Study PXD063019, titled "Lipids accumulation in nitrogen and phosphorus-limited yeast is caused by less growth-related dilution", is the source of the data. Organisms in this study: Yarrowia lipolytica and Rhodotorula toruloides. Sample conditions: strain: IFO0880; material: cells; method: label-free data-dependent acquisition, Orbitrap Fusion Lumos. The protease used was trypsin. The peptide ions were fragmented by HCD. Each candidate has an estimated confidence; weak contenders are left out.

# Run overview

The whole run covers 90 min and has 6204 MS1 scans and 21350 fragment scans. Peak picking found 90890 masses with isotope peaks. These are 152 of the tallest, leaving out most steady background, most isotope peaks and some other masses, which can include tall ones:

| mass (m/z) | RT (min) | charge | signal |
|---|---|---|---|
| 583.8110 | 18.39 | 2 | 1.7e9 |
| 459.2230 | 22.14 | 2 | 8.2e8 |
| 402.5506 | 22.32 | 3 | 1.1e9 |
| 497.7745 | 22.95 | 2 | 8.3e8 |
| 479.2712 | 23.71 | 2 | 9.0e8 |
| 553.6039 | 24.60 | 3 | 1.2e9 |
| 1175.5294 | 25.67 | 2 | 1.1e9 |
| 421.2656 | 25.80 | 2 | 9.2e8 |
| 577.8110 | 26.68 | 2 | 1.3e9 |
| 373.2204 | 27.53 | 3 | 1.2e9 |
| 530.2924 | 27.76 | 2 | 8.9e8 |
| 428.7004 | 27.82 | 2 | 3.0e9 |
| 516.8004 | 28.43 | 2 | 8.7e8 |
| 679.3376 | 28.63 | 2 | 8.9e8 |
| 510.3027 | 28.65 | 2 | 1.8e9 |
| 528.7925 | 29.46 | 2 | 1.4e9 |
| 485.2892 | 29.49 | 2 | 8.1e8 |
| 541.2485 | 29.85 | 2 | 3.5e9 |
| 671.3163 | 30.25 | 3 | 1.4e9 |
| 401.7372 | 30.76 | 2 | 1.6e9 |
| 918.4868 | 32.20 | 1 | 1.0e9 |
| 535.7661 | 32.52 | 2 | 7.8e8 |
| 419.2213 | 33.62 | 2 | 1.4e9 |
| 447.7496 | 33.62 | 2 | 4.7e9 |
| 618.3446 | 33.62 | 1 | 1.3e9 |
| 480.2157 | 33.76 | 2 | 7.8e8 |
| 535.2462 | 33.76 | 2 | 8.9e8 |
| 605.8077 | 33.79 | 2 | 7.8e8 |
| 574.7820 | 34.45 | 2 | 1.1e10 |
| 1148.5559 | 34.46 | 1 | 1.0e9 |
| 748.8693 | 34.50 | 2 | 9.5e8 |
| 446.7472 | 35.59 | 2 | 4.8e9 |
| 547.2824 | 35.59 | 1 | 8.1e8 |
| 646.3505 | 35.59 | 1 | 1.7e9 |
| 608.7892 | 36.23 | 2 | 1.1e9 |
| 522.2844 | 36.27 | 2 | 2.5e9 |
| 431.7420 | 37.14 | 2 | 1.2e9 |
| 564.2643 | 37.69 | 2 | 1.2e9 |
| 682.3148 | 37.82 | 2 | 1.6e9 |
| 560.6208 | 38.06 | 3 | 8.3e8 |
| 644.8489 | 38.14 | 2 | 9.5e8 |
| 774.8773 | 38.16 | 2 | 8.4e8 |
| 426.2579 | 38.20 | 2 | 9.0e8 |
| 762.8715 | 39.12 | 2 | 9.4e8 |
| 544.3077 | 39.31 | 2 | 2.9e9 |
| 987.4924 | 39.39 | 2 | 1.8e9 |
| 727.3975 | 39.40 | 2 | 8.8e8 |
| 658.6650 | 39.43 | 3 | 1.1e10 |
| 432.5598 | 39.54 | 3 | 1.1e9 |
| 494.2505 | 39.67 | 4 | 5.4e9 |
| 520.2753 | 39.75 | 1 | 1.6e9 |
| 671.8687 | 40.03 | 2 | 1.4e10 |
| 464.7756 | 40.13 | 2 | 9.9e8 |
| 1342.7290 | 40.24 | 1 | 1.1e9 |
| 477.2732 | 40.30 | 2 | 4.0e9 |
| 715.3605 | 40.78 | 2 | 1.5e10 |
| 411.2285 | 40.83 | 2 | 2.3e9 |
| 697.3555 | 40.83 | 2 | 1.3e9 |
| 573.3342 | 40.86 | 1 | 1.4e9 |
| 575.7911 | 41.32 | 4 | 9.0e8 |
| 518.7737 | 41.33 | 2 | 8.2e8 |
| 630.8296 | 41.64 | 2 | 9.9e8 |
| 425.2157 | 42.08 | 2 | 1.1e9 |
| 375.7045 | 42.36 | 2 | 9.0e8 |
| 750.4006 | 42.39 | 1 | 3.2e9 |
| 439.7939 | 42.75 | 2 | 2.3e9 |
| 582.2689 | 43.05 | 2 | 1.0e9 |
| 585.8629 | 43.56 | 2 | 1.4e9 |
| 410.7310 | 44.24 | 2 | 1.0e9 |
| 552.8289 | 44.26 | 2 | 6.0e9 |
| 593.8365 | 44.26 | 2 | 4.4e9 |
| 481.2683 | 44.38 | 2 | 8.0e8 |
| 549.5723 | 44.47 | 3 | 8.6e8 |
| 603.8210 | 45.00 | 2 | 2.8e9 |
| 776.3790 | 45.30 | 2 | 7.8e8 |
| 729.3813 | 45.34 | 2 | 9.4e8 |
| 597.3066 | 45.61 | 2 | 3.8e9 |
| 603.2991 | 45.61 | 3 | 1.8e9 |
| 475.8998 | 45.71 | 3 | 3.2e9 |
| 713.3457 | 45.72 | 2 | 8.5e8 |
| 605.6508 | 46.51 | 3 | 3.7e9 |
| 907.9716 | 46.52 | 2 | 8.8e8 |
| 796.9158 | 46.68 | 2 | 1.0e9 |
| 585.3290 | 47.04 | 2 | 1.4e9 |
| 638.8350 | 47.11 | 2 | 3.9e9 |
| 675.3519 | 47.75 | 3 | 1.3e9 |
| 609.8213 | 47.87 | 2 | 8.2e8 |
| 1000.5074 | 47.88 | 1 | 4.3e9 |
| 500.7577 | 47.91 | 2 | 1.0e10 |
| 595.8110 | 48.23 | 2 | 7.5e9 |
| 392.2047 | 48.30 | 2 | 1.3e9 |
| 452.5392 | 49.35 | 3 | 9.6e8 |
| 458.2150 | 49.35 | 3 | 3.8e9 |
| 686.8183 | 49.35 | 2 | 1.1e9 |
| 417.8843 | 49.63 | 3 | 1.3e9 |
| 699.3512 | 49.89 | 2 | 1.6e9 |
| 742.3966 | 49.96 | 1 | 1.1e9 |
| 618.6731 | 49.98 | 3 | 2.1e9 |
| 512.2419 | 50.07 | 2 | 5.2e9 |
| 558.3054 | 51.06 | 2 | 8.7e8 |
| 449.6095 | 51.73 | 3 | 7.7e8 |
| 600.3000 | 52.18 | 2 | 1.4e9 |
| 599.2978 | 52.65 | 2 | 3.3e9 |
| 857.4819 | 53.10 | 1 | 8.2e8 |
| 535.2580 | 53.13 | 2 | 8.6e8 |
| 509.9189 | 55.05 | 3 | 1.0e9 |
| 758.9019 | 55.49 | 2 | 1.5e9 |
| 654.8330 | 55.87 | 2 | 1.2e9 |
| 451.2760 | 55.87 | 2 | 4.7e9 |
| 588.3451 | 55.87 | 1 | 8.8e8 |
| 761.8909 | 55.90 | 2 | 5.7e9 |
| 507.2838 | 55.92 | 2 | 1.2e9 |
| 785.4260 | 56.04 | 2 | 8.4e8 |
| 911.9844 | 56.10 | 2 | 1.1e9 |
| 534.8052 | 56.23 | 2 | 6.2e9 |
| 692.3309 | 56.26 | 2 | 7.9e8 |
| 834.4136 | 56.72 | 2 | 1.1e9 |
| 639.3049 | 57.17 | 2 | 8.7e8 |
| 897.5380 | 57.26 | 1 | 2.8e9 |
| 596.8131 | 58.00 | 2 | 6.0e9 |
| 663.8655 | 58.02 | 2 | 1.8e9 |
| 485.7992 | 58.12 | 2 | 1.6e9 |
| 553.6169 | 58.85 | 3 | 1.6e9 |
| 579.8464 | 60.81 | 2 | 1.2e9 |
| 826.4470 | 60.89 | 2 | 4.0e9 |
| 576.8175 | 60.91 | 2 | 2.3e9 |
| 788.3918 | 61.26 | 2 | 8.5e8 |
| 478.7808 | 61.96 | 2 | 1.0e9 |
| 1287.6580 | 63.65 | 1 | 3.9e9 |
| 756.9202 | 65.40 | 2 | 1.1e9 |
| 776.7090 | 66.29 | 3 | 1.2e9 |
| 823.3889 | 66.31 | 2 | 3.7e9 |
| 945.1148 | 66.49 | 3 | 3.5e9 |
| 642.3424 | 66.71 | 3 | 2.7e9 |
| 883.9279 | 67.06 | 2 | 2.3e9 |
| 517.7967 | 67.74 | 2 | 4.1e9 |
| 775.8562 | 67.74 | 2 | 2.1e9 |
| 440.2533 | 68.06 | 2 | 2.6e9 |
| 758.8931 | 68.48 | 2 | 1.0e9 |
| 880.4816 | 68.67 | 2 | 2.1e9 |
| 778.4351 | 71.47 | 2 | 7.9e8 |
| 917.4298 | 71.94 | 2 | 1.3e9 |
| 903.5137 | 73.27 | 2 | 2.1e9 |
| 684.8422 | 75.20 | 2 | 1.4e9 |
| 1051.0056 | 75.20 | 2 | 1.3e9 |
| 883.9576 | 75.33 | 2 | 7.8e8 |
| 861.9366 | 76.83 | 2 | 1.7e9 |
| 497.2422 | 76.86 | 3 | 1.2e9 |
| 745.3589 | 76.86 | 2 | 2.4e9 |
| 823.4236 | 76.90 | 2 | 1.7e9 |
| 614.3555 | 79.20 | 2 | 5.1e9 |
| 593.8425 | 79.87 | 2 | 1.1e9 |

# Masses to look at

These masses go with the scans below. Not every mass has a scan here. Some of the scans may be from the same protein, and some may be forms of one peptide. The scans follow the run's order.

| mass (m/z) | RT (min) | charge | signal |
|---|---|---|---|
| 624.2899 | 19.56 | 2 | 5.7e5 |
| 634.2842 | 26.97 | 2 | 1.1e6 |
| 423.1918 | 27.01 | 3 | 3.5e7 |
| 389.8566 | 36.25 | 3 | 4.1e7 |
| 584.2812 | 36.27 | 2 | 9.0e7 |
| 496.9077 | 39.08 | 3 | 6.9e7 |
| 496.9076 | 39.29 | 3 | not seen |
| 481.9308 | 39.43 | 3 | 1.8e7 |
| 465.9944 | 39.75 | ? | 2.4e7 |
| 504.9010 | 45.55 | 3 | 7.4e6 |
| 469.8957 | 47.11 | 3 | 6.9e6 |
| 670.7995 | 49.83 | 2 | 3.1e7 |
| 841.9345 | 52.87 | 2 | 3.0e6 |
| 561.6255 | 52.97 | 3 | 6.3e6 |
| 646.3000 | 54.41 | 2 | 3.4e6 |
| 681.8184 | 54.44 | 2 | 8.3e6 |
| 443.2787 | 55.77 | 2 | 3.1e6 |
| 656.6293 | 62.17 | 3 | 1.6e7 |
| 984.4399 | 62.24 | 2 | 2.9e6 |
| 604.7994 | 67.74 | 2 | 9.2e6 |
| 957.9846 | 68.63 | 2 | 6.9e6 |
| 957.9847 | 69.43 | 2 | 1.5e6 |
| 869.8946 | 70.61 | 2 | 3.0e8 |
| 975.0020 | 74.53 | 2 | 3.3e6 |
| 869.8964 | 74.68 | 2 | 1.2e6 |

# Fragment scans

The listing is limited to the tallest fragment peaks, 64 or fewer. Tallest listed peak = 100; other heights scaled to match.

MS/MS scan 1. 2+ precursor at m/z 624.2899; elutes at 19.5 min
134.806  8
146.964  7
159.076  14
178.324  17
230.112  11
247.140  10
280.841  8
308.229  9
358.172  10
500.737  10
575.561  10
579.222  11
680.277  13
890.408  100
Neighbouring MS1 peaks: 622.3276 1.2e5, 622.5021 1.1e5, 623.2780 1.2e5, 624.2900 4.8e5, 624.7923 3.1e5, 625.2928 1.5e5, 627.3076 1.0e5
Marked peaks:
579.222	y5
680.277	y6
890.408	y8
159.076	b2
230.112	b3
358.172	b4
500.737	y9-18^2+
Candidates:
- TGAQPITSDDDK (90%)

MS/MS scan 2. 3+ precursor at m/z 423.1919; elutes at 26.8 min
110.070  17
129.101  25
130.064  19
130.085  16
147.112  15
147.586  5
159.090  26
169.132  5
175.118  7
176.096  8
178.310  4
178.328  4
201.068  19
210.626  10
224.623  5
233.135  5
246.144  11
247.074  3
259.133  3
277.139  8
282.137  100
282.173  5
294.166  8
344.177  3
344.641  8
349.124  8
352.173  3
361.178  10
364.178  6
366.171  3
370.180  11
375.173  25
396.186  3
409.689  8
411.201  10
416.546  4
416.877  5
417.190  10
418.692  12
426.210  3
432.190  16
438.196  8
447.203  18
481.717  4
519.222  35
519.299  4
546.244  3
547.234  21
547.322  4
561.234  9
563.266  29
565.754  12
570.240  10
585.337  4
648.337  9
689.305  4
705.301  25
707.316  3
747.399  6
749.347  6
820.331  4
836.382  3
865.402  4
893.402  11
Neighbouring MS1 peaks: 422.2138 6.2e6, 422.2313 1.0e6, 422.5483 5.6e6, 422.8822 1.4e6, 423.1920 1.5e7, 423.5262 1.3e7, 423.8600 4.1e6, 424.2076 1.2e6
Marked peaks:
147.112	y1
375.173	y2
432.190	y3
519.222	y4
705.301	y5
820.331	y6
565.754	y9^2+
294.166	b2
147.586	b2^2+
176.096	b3^2+
224.623	b4^2+
563.266	b5
282.137	b5^2+
749.347	b6
836.382	b7
418.692	b7^2+
893.402	b8
447.203	b8^2+
561.234	b9^2+
129.101	y1-18
130.085	y1-17
344.641	y5-17^2+
277.139	b2-17
546.244	b5-17
366.171	b6-18^2+
409.689	b7-18^2+
438.196	b8-18^2+
865.402	a8
417.190	precursor-18^3+
426.210	internal RGPD
110.070	immonium H
159.090	immonium W
Candidates:
- HRGPDWSGC[+125.0477]K (99%)

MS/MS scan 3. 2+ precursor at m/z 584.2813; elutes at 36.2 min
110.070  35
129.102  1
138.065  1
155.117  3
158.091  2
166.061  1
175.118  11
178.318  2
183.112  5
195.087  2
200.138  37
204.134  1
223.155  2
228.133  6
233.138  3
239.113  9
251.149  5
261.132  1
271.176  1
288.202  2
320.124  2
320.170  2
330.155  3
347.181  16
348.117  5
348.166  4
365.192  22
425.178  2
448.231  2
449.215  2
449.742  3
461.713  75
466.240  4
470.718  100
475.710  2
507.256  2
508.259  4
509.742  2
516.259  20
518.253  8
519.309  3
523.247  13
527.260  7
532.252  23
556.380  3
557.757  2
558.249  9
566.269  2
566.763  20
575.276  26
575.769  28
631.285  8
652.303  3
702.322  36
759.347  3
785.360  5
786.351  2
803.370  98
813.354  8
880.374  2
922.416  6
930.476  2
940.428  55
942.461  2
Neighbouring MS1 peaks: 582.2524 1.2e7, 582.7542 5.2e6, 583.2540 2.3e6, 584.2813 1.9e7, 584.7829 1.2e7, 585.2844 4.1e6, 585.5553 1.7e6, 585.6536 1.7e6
Marked peaks:
175.118	y1
288.202	y2
516.259	y3
631.285	y4
702.322	y5
803.370	y6
940.428	y7
470.718	y7^2+
527.260	y8^2+
228.133	b2
365.192	b3
466.240	b4
652.303	b6
158.091	y1-17
271.176	y2-17
785.360	y6-18
922.416	y7-18
461.713	y7-18^2+
518.253	y8-18^2+
347.181	b3-18
348.166	b3-17
448.231	b4-18
449.215	b4-17
200.138	a2
575.276	precursor-18^2+
575.769	precursor-17^2+
223.155	internal LH-28
239.113	internal HT
251.149	internal LH
425.178	internal HTAD
110.070	immonium H
Candidates:
- NLHTADC[+125.0477]LR (99%)

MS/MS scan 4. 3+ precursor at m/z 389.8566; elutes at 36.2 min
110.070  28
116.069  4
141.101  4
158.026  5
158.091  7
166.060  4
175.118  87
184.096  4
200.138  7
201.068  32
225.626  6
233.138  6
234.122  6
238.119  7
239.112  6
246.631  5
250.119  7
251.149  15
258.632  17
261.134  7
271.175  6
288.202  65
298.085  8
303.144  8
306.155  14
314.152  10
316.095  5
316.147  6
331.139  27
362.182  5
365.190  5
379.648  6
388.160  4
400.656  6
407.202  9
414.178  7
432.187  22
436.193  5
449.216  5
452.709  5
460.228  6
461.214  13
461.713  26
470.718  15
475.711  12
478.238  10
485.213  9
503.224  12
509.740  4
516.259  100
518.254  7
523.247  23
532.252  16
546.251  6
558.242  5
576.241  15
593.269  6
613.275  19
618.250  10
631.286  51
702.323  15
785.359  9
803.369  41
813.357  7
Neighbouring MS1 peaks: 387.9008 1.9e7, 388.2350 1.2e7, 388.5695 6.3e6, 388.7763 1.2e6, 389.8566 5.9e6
The same neutral mass as scan 3, in a different charge state and at about the same time. Shared peaks include that scan's b3, y1, y2, y3, y4, y5, y6 and y7^2+.
Marked peaks:
175.118	y1
288.202	y2
516.259	y3
258.632	y3^2+
631.286	y4
316.147	y4^2+
702.323	y5
803.369	y6
470.718	y7^2+
365.190	b3
158.091	y1-17
271.175	y2-17
250.119	y3-17^2+
613.275	y4-18
785.359	y6-18
461.713	y7-18^2+
518.254	y8-18^2+
449.216	b4-17
200.138	a2
239.112	internal HT
251.149	internal LH
110.070	immonium H
Candidates:
- NLHTADC[+125.0477]LR (99%)

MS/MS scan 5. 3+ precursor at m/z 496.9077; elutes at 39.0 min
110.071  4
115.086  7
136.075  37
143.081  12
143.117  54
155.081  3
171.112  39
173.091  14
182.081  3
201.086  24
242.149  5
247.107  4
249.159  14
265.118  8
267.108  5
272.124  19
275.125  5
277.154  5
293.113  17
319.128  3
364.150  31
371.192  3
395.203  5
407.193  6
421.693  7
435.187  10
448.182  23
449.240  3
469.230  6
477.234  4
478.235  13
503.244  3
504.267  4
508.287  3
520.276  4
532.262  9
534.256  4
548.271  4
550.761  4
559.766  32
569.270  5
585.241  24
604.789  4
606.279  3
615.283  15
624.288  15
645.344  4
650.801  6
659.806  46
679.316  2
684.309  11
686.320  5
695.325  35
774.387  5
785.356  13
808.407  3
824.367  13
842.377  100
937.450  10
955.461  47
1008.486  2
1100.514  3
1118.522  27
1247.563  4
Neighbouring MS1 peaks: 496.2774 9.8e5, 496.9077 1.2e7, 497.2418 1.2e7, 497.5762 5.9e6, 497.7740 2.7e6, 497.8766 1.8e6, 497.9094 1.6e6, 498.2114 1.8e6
Marked peaks:
182.081	y1
448.182	y3
585.241	y4
684.309	y5
785.356	y6
842.377	y7
421.693	y7^2+
955.461	y8
478.235	y8^2+
1118.522	y9
559.766	y9^2+
1247.563	y10
624.288	y10^2+
659.806	y11^2+
695.325	y12^2+
171.112	b2
242.149	b3
371.192	b4
534.256	b5
293.113	y2-18
824.367	y7-18
937.450	y8-18
469.230	y8-18^2+
1100.514	y9-18
550.761	y9-18^2+
615.283	y10-18^2+
650.801	y11-18^2+
686.320	y12-18^2+
143.117	a2
115.086	internal AA-28
143.081	internal AA
173.091	internal AE-28
201.086	internal AE
249.159	internal YL-28
267.108	internal HE
272.124	internal AAE
275.125	internal HH
277.154	internal YL
364.150	internal AEY
395.203	internal GTVH
435.187	internal AAEY
477.234	internal AEYL
110.071	immonium H
136.075	immonium Y
Candidates:
- VAAEYLGTVHHEY (99%)

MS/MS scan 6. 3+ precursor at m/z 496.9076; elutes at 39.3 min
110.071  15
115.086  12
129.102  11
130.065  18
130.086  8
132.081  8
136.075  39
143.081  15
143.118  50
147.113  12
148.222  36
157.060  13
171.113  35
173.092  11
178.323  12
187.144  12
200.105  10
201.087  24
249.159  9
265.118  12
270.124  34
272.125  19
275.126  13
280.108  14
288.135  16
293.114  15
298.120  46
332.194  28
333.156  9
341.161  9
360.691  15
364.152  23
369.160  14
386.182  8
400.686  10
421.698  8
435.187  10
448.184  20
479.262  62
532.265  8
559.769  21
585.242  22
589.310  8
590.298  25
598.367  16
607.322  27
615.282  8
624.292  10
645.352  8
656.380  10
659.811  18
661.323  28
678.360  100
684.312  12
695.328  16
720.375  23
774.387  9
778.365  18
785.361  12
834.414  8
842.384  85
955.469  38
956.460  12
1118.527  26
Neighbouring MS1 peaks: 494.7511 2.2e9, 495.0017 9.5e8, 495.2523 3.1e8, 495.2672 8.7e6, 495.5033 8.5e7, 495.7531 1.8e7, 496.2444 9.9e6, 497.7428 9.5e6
Same precursor as scan 5 and at about the same time. Recurring here: scan 5's y7, y7^2+, y8, y9, y9^2+, y10^2+, y11^2+ and y12^2+.
Marked peaks:
448.184	y3
585.242	y4
684.312	y5
785.361	y6
842.384	y7
421.698	y7^2+
955.469	y8
1118.527	y9
559.769	y9^2+
624.292	y10^2+
659.811	y11^2+
695.328	y12^2+
171.113	b2
293.114	y2-18
615.282	y10-18^2+
143.118	a2
272.125	internal AAE
364.152	internal AEY
435.187	internal AAEY
110.071	immonium H
136.075	immonium Y
Candidates:
- VAAEYLGTVHHEY (99%)

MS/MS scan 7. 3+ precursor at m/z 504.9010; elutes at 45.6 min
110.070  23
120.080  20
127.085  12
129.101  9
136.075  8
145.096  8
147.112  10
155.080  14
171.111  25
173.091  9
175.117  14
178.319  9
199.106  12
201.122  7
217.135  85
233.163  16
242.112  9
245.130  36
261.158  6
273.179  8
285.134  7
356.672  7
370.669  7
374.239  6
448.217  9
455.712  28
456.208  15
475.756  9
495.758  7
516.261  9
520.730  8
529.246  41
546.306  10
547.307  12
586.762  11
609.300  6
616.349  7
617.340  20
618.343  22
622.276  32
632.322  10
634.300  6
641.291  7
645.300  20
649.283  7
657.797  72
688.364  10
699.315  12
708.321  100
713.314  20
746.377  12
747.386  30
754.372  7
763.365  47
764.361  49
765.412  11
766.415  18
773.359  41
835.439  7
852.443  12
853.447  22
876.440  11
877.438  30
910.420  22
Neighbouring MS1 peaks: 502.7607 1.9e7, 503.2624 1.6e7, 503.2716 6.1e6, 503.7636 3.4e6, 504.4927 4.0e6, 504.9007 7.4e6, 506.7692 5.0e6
Marked peaks:
175.117	y1
516.261	y3
645.300	y4
773.359	y5
910.420	y6
455.712	y6^2+
529.246	y7^2+
586.762	y8^2+
622.276	y9^2+
657.797	y10^2+
708.321	y11^2+
199.106	b2
456.208	b5
370.669	b7^2+
520.730	y7-17^2+
649.283	y10-17^2+
699.315	y11-18^2+
171.111	a2
145.096	internal TA-28
155.080	internal TA-18
173.091	internal TA
285.134	internal FH
110.070	immonium H
120.080	immonium F
Candidates:
- PTAADFHQEC[+125.0477]IR (99%)

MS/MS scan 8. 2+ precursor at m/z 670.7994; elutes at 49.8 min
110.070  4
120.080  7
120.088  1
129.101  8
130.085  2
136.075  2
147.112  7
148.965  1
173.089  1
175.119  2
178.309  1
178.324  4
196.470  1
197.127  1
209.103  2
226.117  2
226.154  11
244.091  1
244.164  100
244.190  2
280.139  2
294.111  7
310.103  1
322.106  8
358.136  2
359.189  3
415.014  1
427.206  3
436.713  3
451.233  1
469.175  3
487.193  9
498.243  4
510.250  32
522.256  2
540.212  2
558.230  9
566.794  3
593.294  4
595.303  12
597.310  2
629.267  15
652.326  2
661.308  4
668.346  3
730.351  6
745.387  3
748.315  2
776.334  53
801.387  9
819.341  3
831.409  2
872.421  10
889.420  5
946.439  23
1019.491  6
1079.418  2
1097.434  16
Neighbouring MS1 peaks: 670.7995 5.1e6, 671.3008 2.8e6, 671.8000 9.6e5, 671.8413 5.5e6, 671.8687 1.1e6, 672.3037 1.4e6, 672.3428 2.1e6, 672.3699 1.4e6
Marked peaks:
147.112	y1
244.164	y2
359.189	y3
522.256	y4
593.294	y5
730.351	y6
801.387	y7
872.421	y8
436.713	y8^2+
1019.491	y9
510.250	y9^2+
566.794	y10^2+
595.303	y11^2+
322.106	b3
469.175	b4
540.212	b5
748.315	b7
819.341	b8
1097.434	b10
129.101	y1-18
130.085	y1-17
226.154	y2-18
1079.418	b10-18
294.111	a3
209.103	internal AH
280.139	internal AAH
427.206	internal FAAH
487.193	internal HAYD
110.070	immonium H
120.080	immonium F
136.075	immonium Y
Candidates:
- C[+47.9847]GIFAAHAYDPK (90%)

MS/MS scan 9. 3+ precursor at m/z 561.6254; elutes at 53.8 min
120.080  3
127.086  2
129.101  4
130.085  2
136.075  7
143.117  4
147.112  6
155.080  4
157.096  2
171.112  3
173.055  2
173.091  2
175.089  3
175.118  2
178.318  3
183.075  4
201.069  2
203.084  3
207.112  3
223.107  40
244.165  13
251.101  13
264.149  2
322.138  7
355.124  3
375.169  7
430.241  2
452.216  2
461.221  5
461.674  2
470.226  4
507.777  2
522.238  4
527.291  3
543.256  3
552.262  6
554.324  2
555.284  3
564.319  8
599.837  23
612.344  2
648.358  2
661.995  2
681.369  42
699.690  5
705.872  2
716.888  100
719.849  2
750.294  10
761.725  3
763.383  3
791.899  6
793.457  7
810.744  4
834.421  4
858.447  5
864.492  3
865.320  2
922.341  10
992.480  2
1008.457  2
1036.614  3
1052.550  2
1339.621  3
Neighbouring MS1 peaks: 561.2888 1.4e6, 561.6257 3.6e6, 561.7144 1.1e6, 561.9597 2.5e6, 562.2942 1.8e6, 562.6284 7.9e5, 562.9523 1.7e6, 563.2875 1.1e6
Marked peaks:
147.112	y1
244.165	y2
612.344	y5
1036.614	y9
554.324	y10^2+
648.358	y12^2+
705.872	y13^2+
763.383	y14^2+
791.899	y15^2+
157.096	b2
719.849	b14^2+
130.085	y1-17
129.101	a2
555.284	precursor-18^3+
Candidates:
- VGDDGMAPLTLPRDPK isolated at M+1 (90%)

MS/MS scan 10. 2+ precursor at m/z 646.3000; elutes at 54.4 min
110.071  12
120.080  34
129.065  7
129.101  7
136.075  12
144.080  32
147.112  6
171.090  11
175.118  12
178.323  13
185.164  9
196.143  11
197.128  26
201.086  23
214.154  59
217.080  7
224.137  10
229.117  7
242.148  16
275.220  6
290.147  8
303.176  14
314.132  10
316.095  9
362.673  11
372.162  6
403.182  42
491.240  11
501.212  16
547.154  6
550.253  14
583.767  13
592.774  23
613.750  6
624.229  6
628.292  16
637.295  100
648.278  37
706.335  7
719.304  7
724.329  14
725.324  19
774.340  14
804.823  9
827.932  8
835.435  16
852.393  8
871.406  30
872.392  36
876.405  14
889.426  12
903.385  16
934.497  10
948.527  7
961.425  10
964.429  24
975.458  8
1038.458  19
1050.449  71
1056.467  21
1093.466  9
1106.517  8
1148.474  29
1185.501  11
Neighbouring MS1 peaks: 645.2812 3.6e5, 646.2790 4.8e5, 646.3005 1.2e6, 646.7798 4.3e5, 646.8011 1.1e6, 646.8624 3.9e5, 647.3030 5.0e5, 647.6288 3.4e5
Marked peaks:
403.182	y4
550.253	y5
774.340	y7
903.385	y8
1050.449	y9
242.148	b2
889.426	b7
201.086	y2-18
224.137	b2-18
724.329	b6-18
725.324	b6-17
362.673	b6-18^2+
871.406	b7-18
872.392	b7-17
1056.467	b9-17
1185.501	b10-17
592.774	b10-18^2+
214.154	a2
637.295	precursor-18^2+
217.080	internal ES
314.132	internal PSE
501.212	internal FESH
110.071	immonium H
120.080	immonium F
Candidates:
- QIFESHFPSEA (99%)

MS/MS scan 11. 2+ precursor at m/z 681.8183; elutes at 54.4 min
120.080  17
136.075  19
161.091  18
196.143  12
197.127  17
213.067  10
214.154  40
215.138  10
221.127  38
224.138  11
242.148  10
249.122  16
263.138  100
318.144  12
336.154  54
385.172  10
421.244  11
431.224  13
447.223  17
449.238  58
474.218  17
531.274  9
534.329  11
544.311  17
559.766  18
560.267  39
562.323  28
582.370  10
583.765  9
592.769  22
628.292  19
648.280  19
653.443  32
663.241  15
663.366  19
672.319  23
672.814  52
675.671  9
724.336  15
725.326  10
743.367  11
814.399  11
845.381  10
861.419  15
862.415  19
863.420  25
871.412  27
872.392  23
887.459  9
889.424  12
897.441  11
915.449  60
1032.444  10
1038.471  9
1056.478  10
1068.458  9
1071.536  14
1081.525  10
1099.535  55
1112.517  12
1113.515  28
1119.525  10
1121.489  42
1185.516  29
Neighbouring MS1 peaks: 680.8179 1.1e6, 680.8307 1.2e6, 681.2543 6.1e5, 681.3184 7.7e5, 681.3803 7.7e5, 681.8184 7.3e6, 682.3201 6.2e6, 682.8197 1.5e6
Relative to scan 10, the neutral mass is about 71.04 Da heavier. Shared peaks include scan 10's b2 and b7. Moved by the same mass: that scan's y4 to 474.218 (y5 here), y7 to 845.381 (y8 here), y9 to 1121.489 (y10 here).
Marked peaks:
161.091	y2
474.218	y5
845.381	y8
1121.489	y10
242.148	b2
889.424	b7
224.138	b2-18
724.336	b6-18
725.326	b6-17
871.412	b7-18
872.392	b7-17
1056.478	b9-17
1185.516	b10-17
592.769	b10-18^2+
628.292	b11-18^2+
214.154	a2
861.419	a7
672.814	precursor-18^2+
385.172	internal PSEA
120.080	immonium F
Candidates:
- QIFESHFPSEAA (75%)
- other (25%)

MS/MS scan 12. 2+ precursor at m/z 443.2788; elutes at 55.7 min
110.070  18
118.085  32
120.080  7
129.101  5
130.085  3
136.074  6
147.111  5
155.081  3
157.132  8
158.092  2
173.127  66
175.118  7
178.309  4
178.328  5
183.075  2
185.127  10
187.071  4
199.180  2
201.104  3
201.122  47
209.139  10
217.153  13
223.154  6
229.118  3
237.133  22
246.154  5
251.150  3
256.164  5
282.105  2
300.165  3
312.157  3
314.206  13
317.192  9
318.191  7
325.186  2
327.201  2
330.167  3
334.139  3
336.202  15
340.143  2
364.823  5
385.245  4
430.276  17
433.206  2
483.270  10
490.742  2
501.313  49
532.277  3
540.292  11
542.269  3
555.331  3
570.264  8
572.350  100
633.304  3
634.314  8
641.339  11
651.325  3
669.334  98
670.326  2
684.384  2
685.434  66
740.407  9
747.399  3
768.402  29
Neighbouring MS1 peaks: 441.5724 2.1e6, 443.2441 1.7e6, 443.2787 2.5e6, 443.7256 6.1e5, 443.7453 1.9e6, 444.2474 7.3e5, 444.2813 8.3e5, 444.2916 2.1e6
Marked peaks:
175.118	y1
246.154	y2
317.192	y3
430.276	y4
501.313	y5
572.350	y6
685.434	y7
201.122	b2
314.206	b3
385.245	b4
158.092	y1-17
300.165	y3-17
173.127	a2
157.132	internal IA-28
185.127	internal IA
256.164	internal IAA
327.201	internal AAIA
Candidates:
- SLIAAIAAR (99%)

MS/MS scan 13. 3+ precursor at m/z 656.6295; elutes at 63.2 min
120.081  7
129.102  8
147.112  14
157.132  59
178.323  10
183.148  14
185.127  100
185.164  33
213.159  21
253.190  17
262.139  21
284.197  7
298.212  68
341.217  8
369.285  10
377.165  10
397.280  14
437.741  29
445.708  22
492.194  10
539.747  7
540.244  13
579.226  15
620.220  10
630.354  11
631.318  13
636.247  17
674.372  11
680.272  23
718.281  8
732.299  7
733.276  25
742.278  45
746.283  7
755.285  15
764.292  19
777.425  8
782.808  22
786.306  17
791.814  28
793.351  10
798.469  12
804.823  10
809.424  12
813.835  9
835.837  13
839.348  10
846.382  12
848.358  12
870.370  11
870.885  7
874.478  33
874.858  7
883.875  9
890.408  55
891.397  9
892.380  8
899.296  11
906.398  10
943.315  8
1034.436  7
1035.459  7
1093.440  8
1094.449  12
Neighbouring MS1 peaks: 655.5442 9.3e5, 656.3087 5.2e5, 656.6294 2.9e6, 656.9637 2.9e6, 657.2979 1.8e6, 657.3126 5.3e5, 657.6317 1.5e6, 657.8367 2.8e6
Against scan 1, the neutral mass is about 720.30 Da heavier. Shared peaks include that scan's y5, y6 and y8.
Marked peaks:
147.112	y1
262.139	y2
377.165	y3
492.194	y4
579.226	y5
680.272	y6
793.351	y7
890.408	y8
445.708	y8^2+
786.306	y15^2+
835.837	y16^2+
892.380	y17^2+
185.127	b2
298.212	b3
397.280	b4
129.102	y1-18
157.132	a2
369.285	a4
185.164	internal IV-28
213.159	internal IV
284.197	internal AIV
341.217	internal AIVG
Candidates:
- LAIVGVDTGAQPITSDDDK with an iron(III) ion in place of three protons (+52.911 Da) (unlocalised) (90%)

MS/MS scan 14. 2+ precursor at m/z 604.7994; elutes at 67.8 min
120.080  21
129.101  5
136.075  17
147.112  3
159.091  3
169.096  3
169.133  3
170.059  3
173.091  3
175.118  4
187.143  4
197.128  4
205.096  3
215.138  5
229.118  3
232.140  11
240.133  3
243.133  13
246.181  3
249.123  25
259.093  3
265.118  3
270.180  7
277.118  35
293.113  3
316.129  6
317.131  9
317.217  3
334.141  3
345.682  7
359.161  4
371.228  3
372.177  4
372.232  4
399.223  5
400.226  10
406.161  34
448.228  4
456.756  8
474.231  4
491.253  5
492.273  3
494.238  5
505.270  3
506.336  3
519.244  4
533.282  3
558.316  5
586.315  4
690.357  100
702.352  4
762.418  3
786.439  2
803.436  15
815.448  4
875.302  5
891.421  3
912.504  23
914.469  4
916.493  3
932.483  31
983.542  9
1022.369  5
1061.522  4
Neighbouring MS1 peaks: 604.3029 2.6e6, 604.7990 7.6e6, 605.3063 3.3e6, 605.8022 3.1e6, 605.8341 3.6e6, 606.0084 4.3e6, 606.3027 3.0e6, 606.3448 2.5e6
Marked peaks:
175.118	y1
232.140	y2
494.238	y4
690.357	y6
345.682	y6^2+
803.436	y7
932.483	y8
1061.522	y9
277.118	b2
406.161	b3
519.244	b4
914.469	y8-18
249.123	a2
491.253	a4
169.133	internal PV-28
197.128	internal PV
215.138	internal EL-28
243.133	internal EL
259.093	internal EE
372.177	internal EEL
120.080	immonium F
Candidates:
- FEELPVFDGR (99%)

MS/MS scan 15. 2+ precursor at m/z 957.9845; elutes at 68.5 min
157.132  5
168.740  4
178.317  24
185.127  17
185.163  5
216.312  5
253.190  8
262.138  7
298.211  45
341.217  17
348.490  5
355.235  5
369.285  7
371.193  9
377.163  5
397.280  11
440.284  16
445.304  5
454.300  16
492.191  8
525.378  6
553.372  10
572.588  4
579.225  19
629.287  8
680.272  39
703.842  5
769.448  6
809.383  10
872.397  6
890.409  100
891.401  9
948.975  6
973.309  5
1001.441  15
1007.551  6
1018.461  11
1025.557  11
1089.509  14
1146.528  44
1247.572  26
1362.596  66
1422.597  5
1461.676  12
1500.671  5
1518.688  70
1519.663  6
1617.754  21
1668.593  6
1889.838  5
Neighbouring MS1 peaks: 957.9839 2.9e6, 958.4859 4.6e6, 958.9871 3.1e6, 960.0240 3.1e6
Relative to scan 13, the neutral mass is about 52.91 Da lighter. Recurring here: scan 13's b3, b4, y2, y3, y4, y5, y6 and y8. Moved by the same mass, divided by the ion's charge: scan 13's y16^2+ to 809.383.
Marked peaks:
262.138	y2
377.163	y3
492.191	y4
579.225	y5
680.272	y6
890.409	y8
1018.461	y9
1089.509	y10
1146.528	y11
1247.572	y12
1362.596	y13
1461.676	y14
1518.688	y15
1617.754	y16
809.383	y16^2+
185.127	b2
298.211	b3
397.280	b4
454.300	b5
553.372	b6
769.448	b8
1025.557	b11
872.397	y8-18
1001.441	y9-17
1500.671	y15-18
1007.551	b11-18
157.132	a2
369.285	a4
525.378	a6
948.975	precursor-18^2+
341.217	internal AIVG
371.193	internal VGVD
Candidates:
- LAIVGVDTGAQPITSDDDK (99%)

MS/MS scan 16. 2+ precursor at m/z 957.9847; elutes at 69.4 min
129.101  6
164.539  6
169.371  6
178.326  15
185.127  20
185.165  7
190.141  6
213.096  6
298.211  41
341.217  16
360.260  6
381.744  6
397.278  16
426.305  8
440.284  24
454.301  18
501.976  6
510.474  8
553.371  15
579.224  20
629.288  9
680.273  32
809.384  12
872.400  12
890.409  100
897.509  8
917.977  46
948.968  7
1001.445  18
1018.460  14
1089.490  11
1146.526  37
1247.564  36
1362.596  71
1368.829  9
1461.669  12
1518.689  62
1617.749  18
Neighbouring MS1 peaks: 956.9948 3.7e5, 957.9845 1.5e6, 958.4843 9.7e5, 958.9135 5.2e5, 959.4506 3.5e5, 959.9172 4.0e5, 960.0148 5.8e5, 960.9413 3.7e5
The same precursor as scan 15. Recurring here: that scan's y10, y11, y12, y13, y14, y15, y16 and y16^2+.
Marked peaks:
579.224	y5
680.273	y6
890.409	y8
1018.460	y9
1089.490	y10
1146.526	y11
1247.564	y12
1362.596	y13
1461.669	y14
1518.689	y15
1617.749	y16
809.384	y16^2+
185.127	b2
298.211	b3
397.278	b4
454.301	b5
553.371	b6
897.509	b10
129.101	y1-18
872.400	y8-18
1001.445	y9-17
426.305	a5
948.968	precursor-18^2+
341.217	internal AIVG
Candidates:
- LAIVGVDTGAQPITSDDDK (99%)

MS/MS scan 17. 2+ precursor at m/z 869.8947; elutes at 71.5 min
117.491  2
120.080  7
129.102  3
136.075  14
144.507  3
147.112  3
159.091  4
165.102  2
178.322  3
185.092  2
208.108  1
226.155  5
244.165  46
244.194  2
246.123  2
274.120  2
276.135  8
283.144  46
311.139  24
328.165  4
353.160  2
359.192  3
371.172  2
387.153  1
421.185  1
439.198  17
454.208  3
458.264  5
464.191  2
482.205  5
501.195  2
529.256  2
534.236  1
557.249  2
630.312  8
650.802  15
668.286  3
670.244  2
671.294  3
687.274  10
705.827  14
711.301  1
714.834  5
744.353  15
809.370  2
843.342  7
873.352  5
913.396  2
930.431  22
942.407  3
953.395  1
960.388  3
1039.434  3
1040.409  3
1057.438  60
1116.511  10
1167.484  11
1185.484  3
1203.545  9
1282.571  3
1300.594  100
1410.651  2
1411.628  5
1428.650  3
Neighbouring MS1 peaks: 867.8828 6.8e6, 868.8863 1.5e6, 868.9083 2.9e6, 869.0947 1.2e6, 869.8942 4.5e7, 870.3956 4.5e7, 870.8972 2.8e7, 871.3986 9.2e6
Marked peaks:
147.112	y1
244.165	y2
359.192	y3
458.264	y4
630.312	y6
744.353	y7
930.431	y8
1116.511	y9
1203.545	y10
1300.594	y11
650.802	y11^2+
1428.650	y12
714.834	y12^2+
311.139	b2
439.198	b3
809.370	b6
129.102	y1-18
226.155	y2-18
1410.651	y12-18
1411.628	y12-17
705.827	y12-18^2+
421.185	b3-18
283.144	a2
185.092	internal PS
246.123	internal SW-28
274.120	internal SW
276.135	internal FQ
353.160	internal PSW-18
371.172	internal PSW
387.153	internal GDVD
557.249	internal PSWW
671.294	internal PSWWN
120.080	immonium F
136.075	immonium Y
159.091	immonium W
Candidates:
- YFQPSWWNGDVDPK (99%)

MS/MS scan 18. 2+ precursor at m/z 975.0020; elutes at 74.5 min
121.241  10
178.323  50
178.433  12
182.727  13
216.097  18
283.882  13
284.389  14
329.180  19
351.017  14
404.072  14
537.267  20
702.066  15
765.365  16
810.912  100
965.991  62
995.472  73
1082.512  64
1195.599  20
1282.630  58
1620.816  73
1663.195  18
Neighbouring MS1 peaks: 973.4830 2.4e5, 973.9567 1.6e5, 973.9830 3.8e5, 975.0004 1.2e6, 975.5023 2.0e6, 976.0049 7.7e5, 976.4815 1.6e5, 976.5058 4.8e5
Marked peaks:
995.472	y9
1082.512	y10
1195.599	y11
1282.630	y12
1620.816	y16
810.912	y16^2+
216.097	b2
329.180	b3
537.267	b6-17
965.991	precursor-18^2+
Candidates:
- QSLPAGLSLSPLASSDYSR (90%)

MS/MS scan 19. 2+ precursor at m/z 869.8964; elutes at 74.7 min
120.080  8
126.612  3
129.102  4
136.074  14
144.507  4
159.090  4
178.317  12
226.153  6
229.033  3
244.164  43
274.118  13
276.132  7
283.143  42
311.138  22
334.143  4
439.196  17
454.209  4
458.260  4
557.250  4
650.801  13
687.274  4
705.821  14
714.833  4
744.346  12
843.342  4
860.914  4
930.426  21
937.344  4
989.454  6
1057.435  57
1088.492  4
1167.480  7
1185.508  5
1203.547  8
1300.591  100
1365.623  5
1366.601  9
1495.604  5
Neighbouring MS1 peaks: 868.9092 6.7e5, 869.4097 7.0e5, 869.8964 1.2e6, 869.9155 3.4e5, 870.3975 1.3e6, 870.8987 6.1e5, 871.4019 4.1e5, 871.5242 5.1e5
The same precursor as scan 17, but 3 min later. Shared peaks include scan 17's y2, y4, y7, y8, y10, y11, y11^2+ and y12^2+.
Marked peaks:
244.164	y2
458.260	y4
744.346	y7
930.426	y8
1203.547	y10
1300.591	y11
650.801	y11^2+
714.833	y12^2+
311.138	b2
439.196	b3
1495.604	b12
129.102	y1-18
226.153	y2-18
705.821	y12-18^2+
283.143	a2
274.118	internal SW
276.132	internal FQ
557.250	internal PSWW
120.080	immonium F
136.074	immonium Y
159.090	immonium W
Candidates:
- YFQPSWWNGDVDPK (99%)

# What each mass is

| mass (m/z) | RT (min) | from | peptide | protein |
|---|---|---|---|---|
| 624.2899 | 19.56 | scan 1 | TGAQPITSDDDK | asparagine synthase (glutamine-hydrolyzing) (A0A2T0A6F3) |
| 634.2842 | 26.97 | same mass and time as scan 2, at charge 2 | HRGPDWSGC[+125.0477]K | asparagine synthase (glutamine-hydrolyzing) (A0A2T0A6F3) |
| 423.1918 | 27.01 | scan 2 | HRGPDWSGC[+125.0477]K | asparagine synthase (glutamine-hydrolyzing) (A0A2T0A6F3) |
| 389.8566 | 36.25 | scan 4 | NLHTADC[+125.0477]LR | asparagine synthase (glutamine-hydrolyzing) (A0A2T0A6F3) |
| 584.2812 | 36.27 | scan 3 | NLHTADC[+125.0477]LR | asparagine synthase (glutamine-hydrolyzing) (A0A2T0A6F3) |
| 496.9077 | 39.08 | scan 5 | VAAEYLGTVHHEY | asparagine synthase (glutamine-hydrolyzing) (A0A2T0A6F3) |
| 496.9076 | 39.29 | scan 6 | VAAEYLGTVHHEY | asparagine synthase (glutamine-hydrolyzing) (A0A2T0A6F3) |
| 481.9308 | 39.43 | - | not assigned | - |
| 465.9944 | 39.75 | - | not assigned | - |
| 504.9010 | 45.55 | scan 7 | PTAADFHQEC[+125.0477]IR | asparagine synthase (glutamine-hydrolyzing) (A0A2T0A6F3) |
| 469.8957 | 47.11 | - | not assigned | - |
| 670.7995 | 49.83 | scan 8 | C[+47.9847]GIFAAHAYDPK | asparagine synthase (glutamine-hydrolyzing) (A0A2T0A6F3) |
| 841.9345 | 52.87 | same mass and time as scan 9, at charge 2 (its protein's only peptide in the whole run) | VGDDGMAPLTLPRDPK isolated at M+1 | BY PROTMAP: gi|472583503|gb|EMS21136.1| protein of RNA polymerase III Rpc4 family [Rhodosporidium toruloides NP11] gi|647396866|emb|CDR39503.1| RHTO0S04e05820g1_1 [Rhodosporidium toruloides] (A0A0K3C6W0) (rests on one peptide) |
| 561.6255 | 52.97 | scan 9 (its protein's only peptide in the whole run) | VGDDGMAPLTLPRDPK isolated at M+1 | BY PROTMAP: gi|472583503|gb|EMS21136.1| protein of RNA polymerase III Rpc4 family [Rhodosporidium toruloides NP11] gi|647396866|emb|CDR39503.1| RHTO0S04e05820g1_1 [Rhodosporidium toruloides] (A0A0K3C6W0) (rests on one peptide) |
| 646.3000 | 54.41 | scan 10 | QIFESHFPSEA | asparagine synthase (glutamine-hydrolyzing) (A0A2T0A6F3) |
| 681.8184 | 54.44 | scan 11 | QIFESHFPSEAA (uncertain) | asparagine synthase (glutamine-hydrolyzing) (A0A2T0A6F3), if the peptide is right |
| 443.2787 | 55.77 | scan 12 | SLIAAIAAR | asparagine synthase (glutamine-hydrolyzing) (A0A2T0A6F3) |
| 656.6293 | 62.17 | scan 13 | LAIVGVDTGAQPITSDDDK with an iron(III) ion in place of three protons (+52.911 Da); the site is not settled | asparagine synthase (glutamine-hydrolyzing) (A0A2T0A6F3) |
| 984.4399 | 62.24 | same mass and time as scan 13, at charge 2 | LAIVGVDTGAQPITSDDDK + an iron(III) ion in place of three protons (+52.911 Da) (site open) | asparagine synthase (glutamine-hydrolyzing) (A0A2T0A6F3) |
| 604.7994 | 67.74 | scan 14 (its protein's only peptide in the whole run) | FEELPVFDGR | tRNA(His) guanylyltransferase (A0A0K3CEK6) (rests on one peptide) |
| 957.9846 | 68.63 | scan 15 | LAIVGVDTGAQPITSDDDK | asparagine synthase (glutamine-hydrolyzing) (A0A2T0A6F3) |
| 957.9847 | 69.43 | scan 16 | LAIVGVDTGAQPITSDDDK | asparagine synthase (glutamine-hydrolyzing) (A0A2T0A6F3) |
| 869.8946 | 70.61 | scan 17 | YFQPSWWNGDVDPK | asparagine synthase (glutamine-hydrolyzing) (A0A2T0A6F3) |
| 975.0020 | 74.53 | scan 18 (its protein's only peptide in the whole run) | QSLPAGLSLSPLASSDYSR | Glucosamine 6-phosphate N-acetyltransferase (A0A2T0AGC7) (rests on one peptide) |
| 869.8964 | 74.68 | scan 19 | YFQPSWWNGDVDPK | asparagine synthase (glutamine-hydrolyzing) (A0A2T0A6F3) |

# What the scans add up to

- Scans 1, 2, 3, 4, 5, 6, 7, 8, 10, 12, 13, 15, 16, 17 and 19: 10 peptides of asparagine synthase (glutamine-hydrolyzing) (AAT19DRAFT_15137, A0A2T0A6F3). These scans cover residues 2-13, 31-40, 52-70, 196-209, 250-258, 324-336, 403-414, 418-426 and 556-566 of its 605 residues. Scan 11 may belong here too.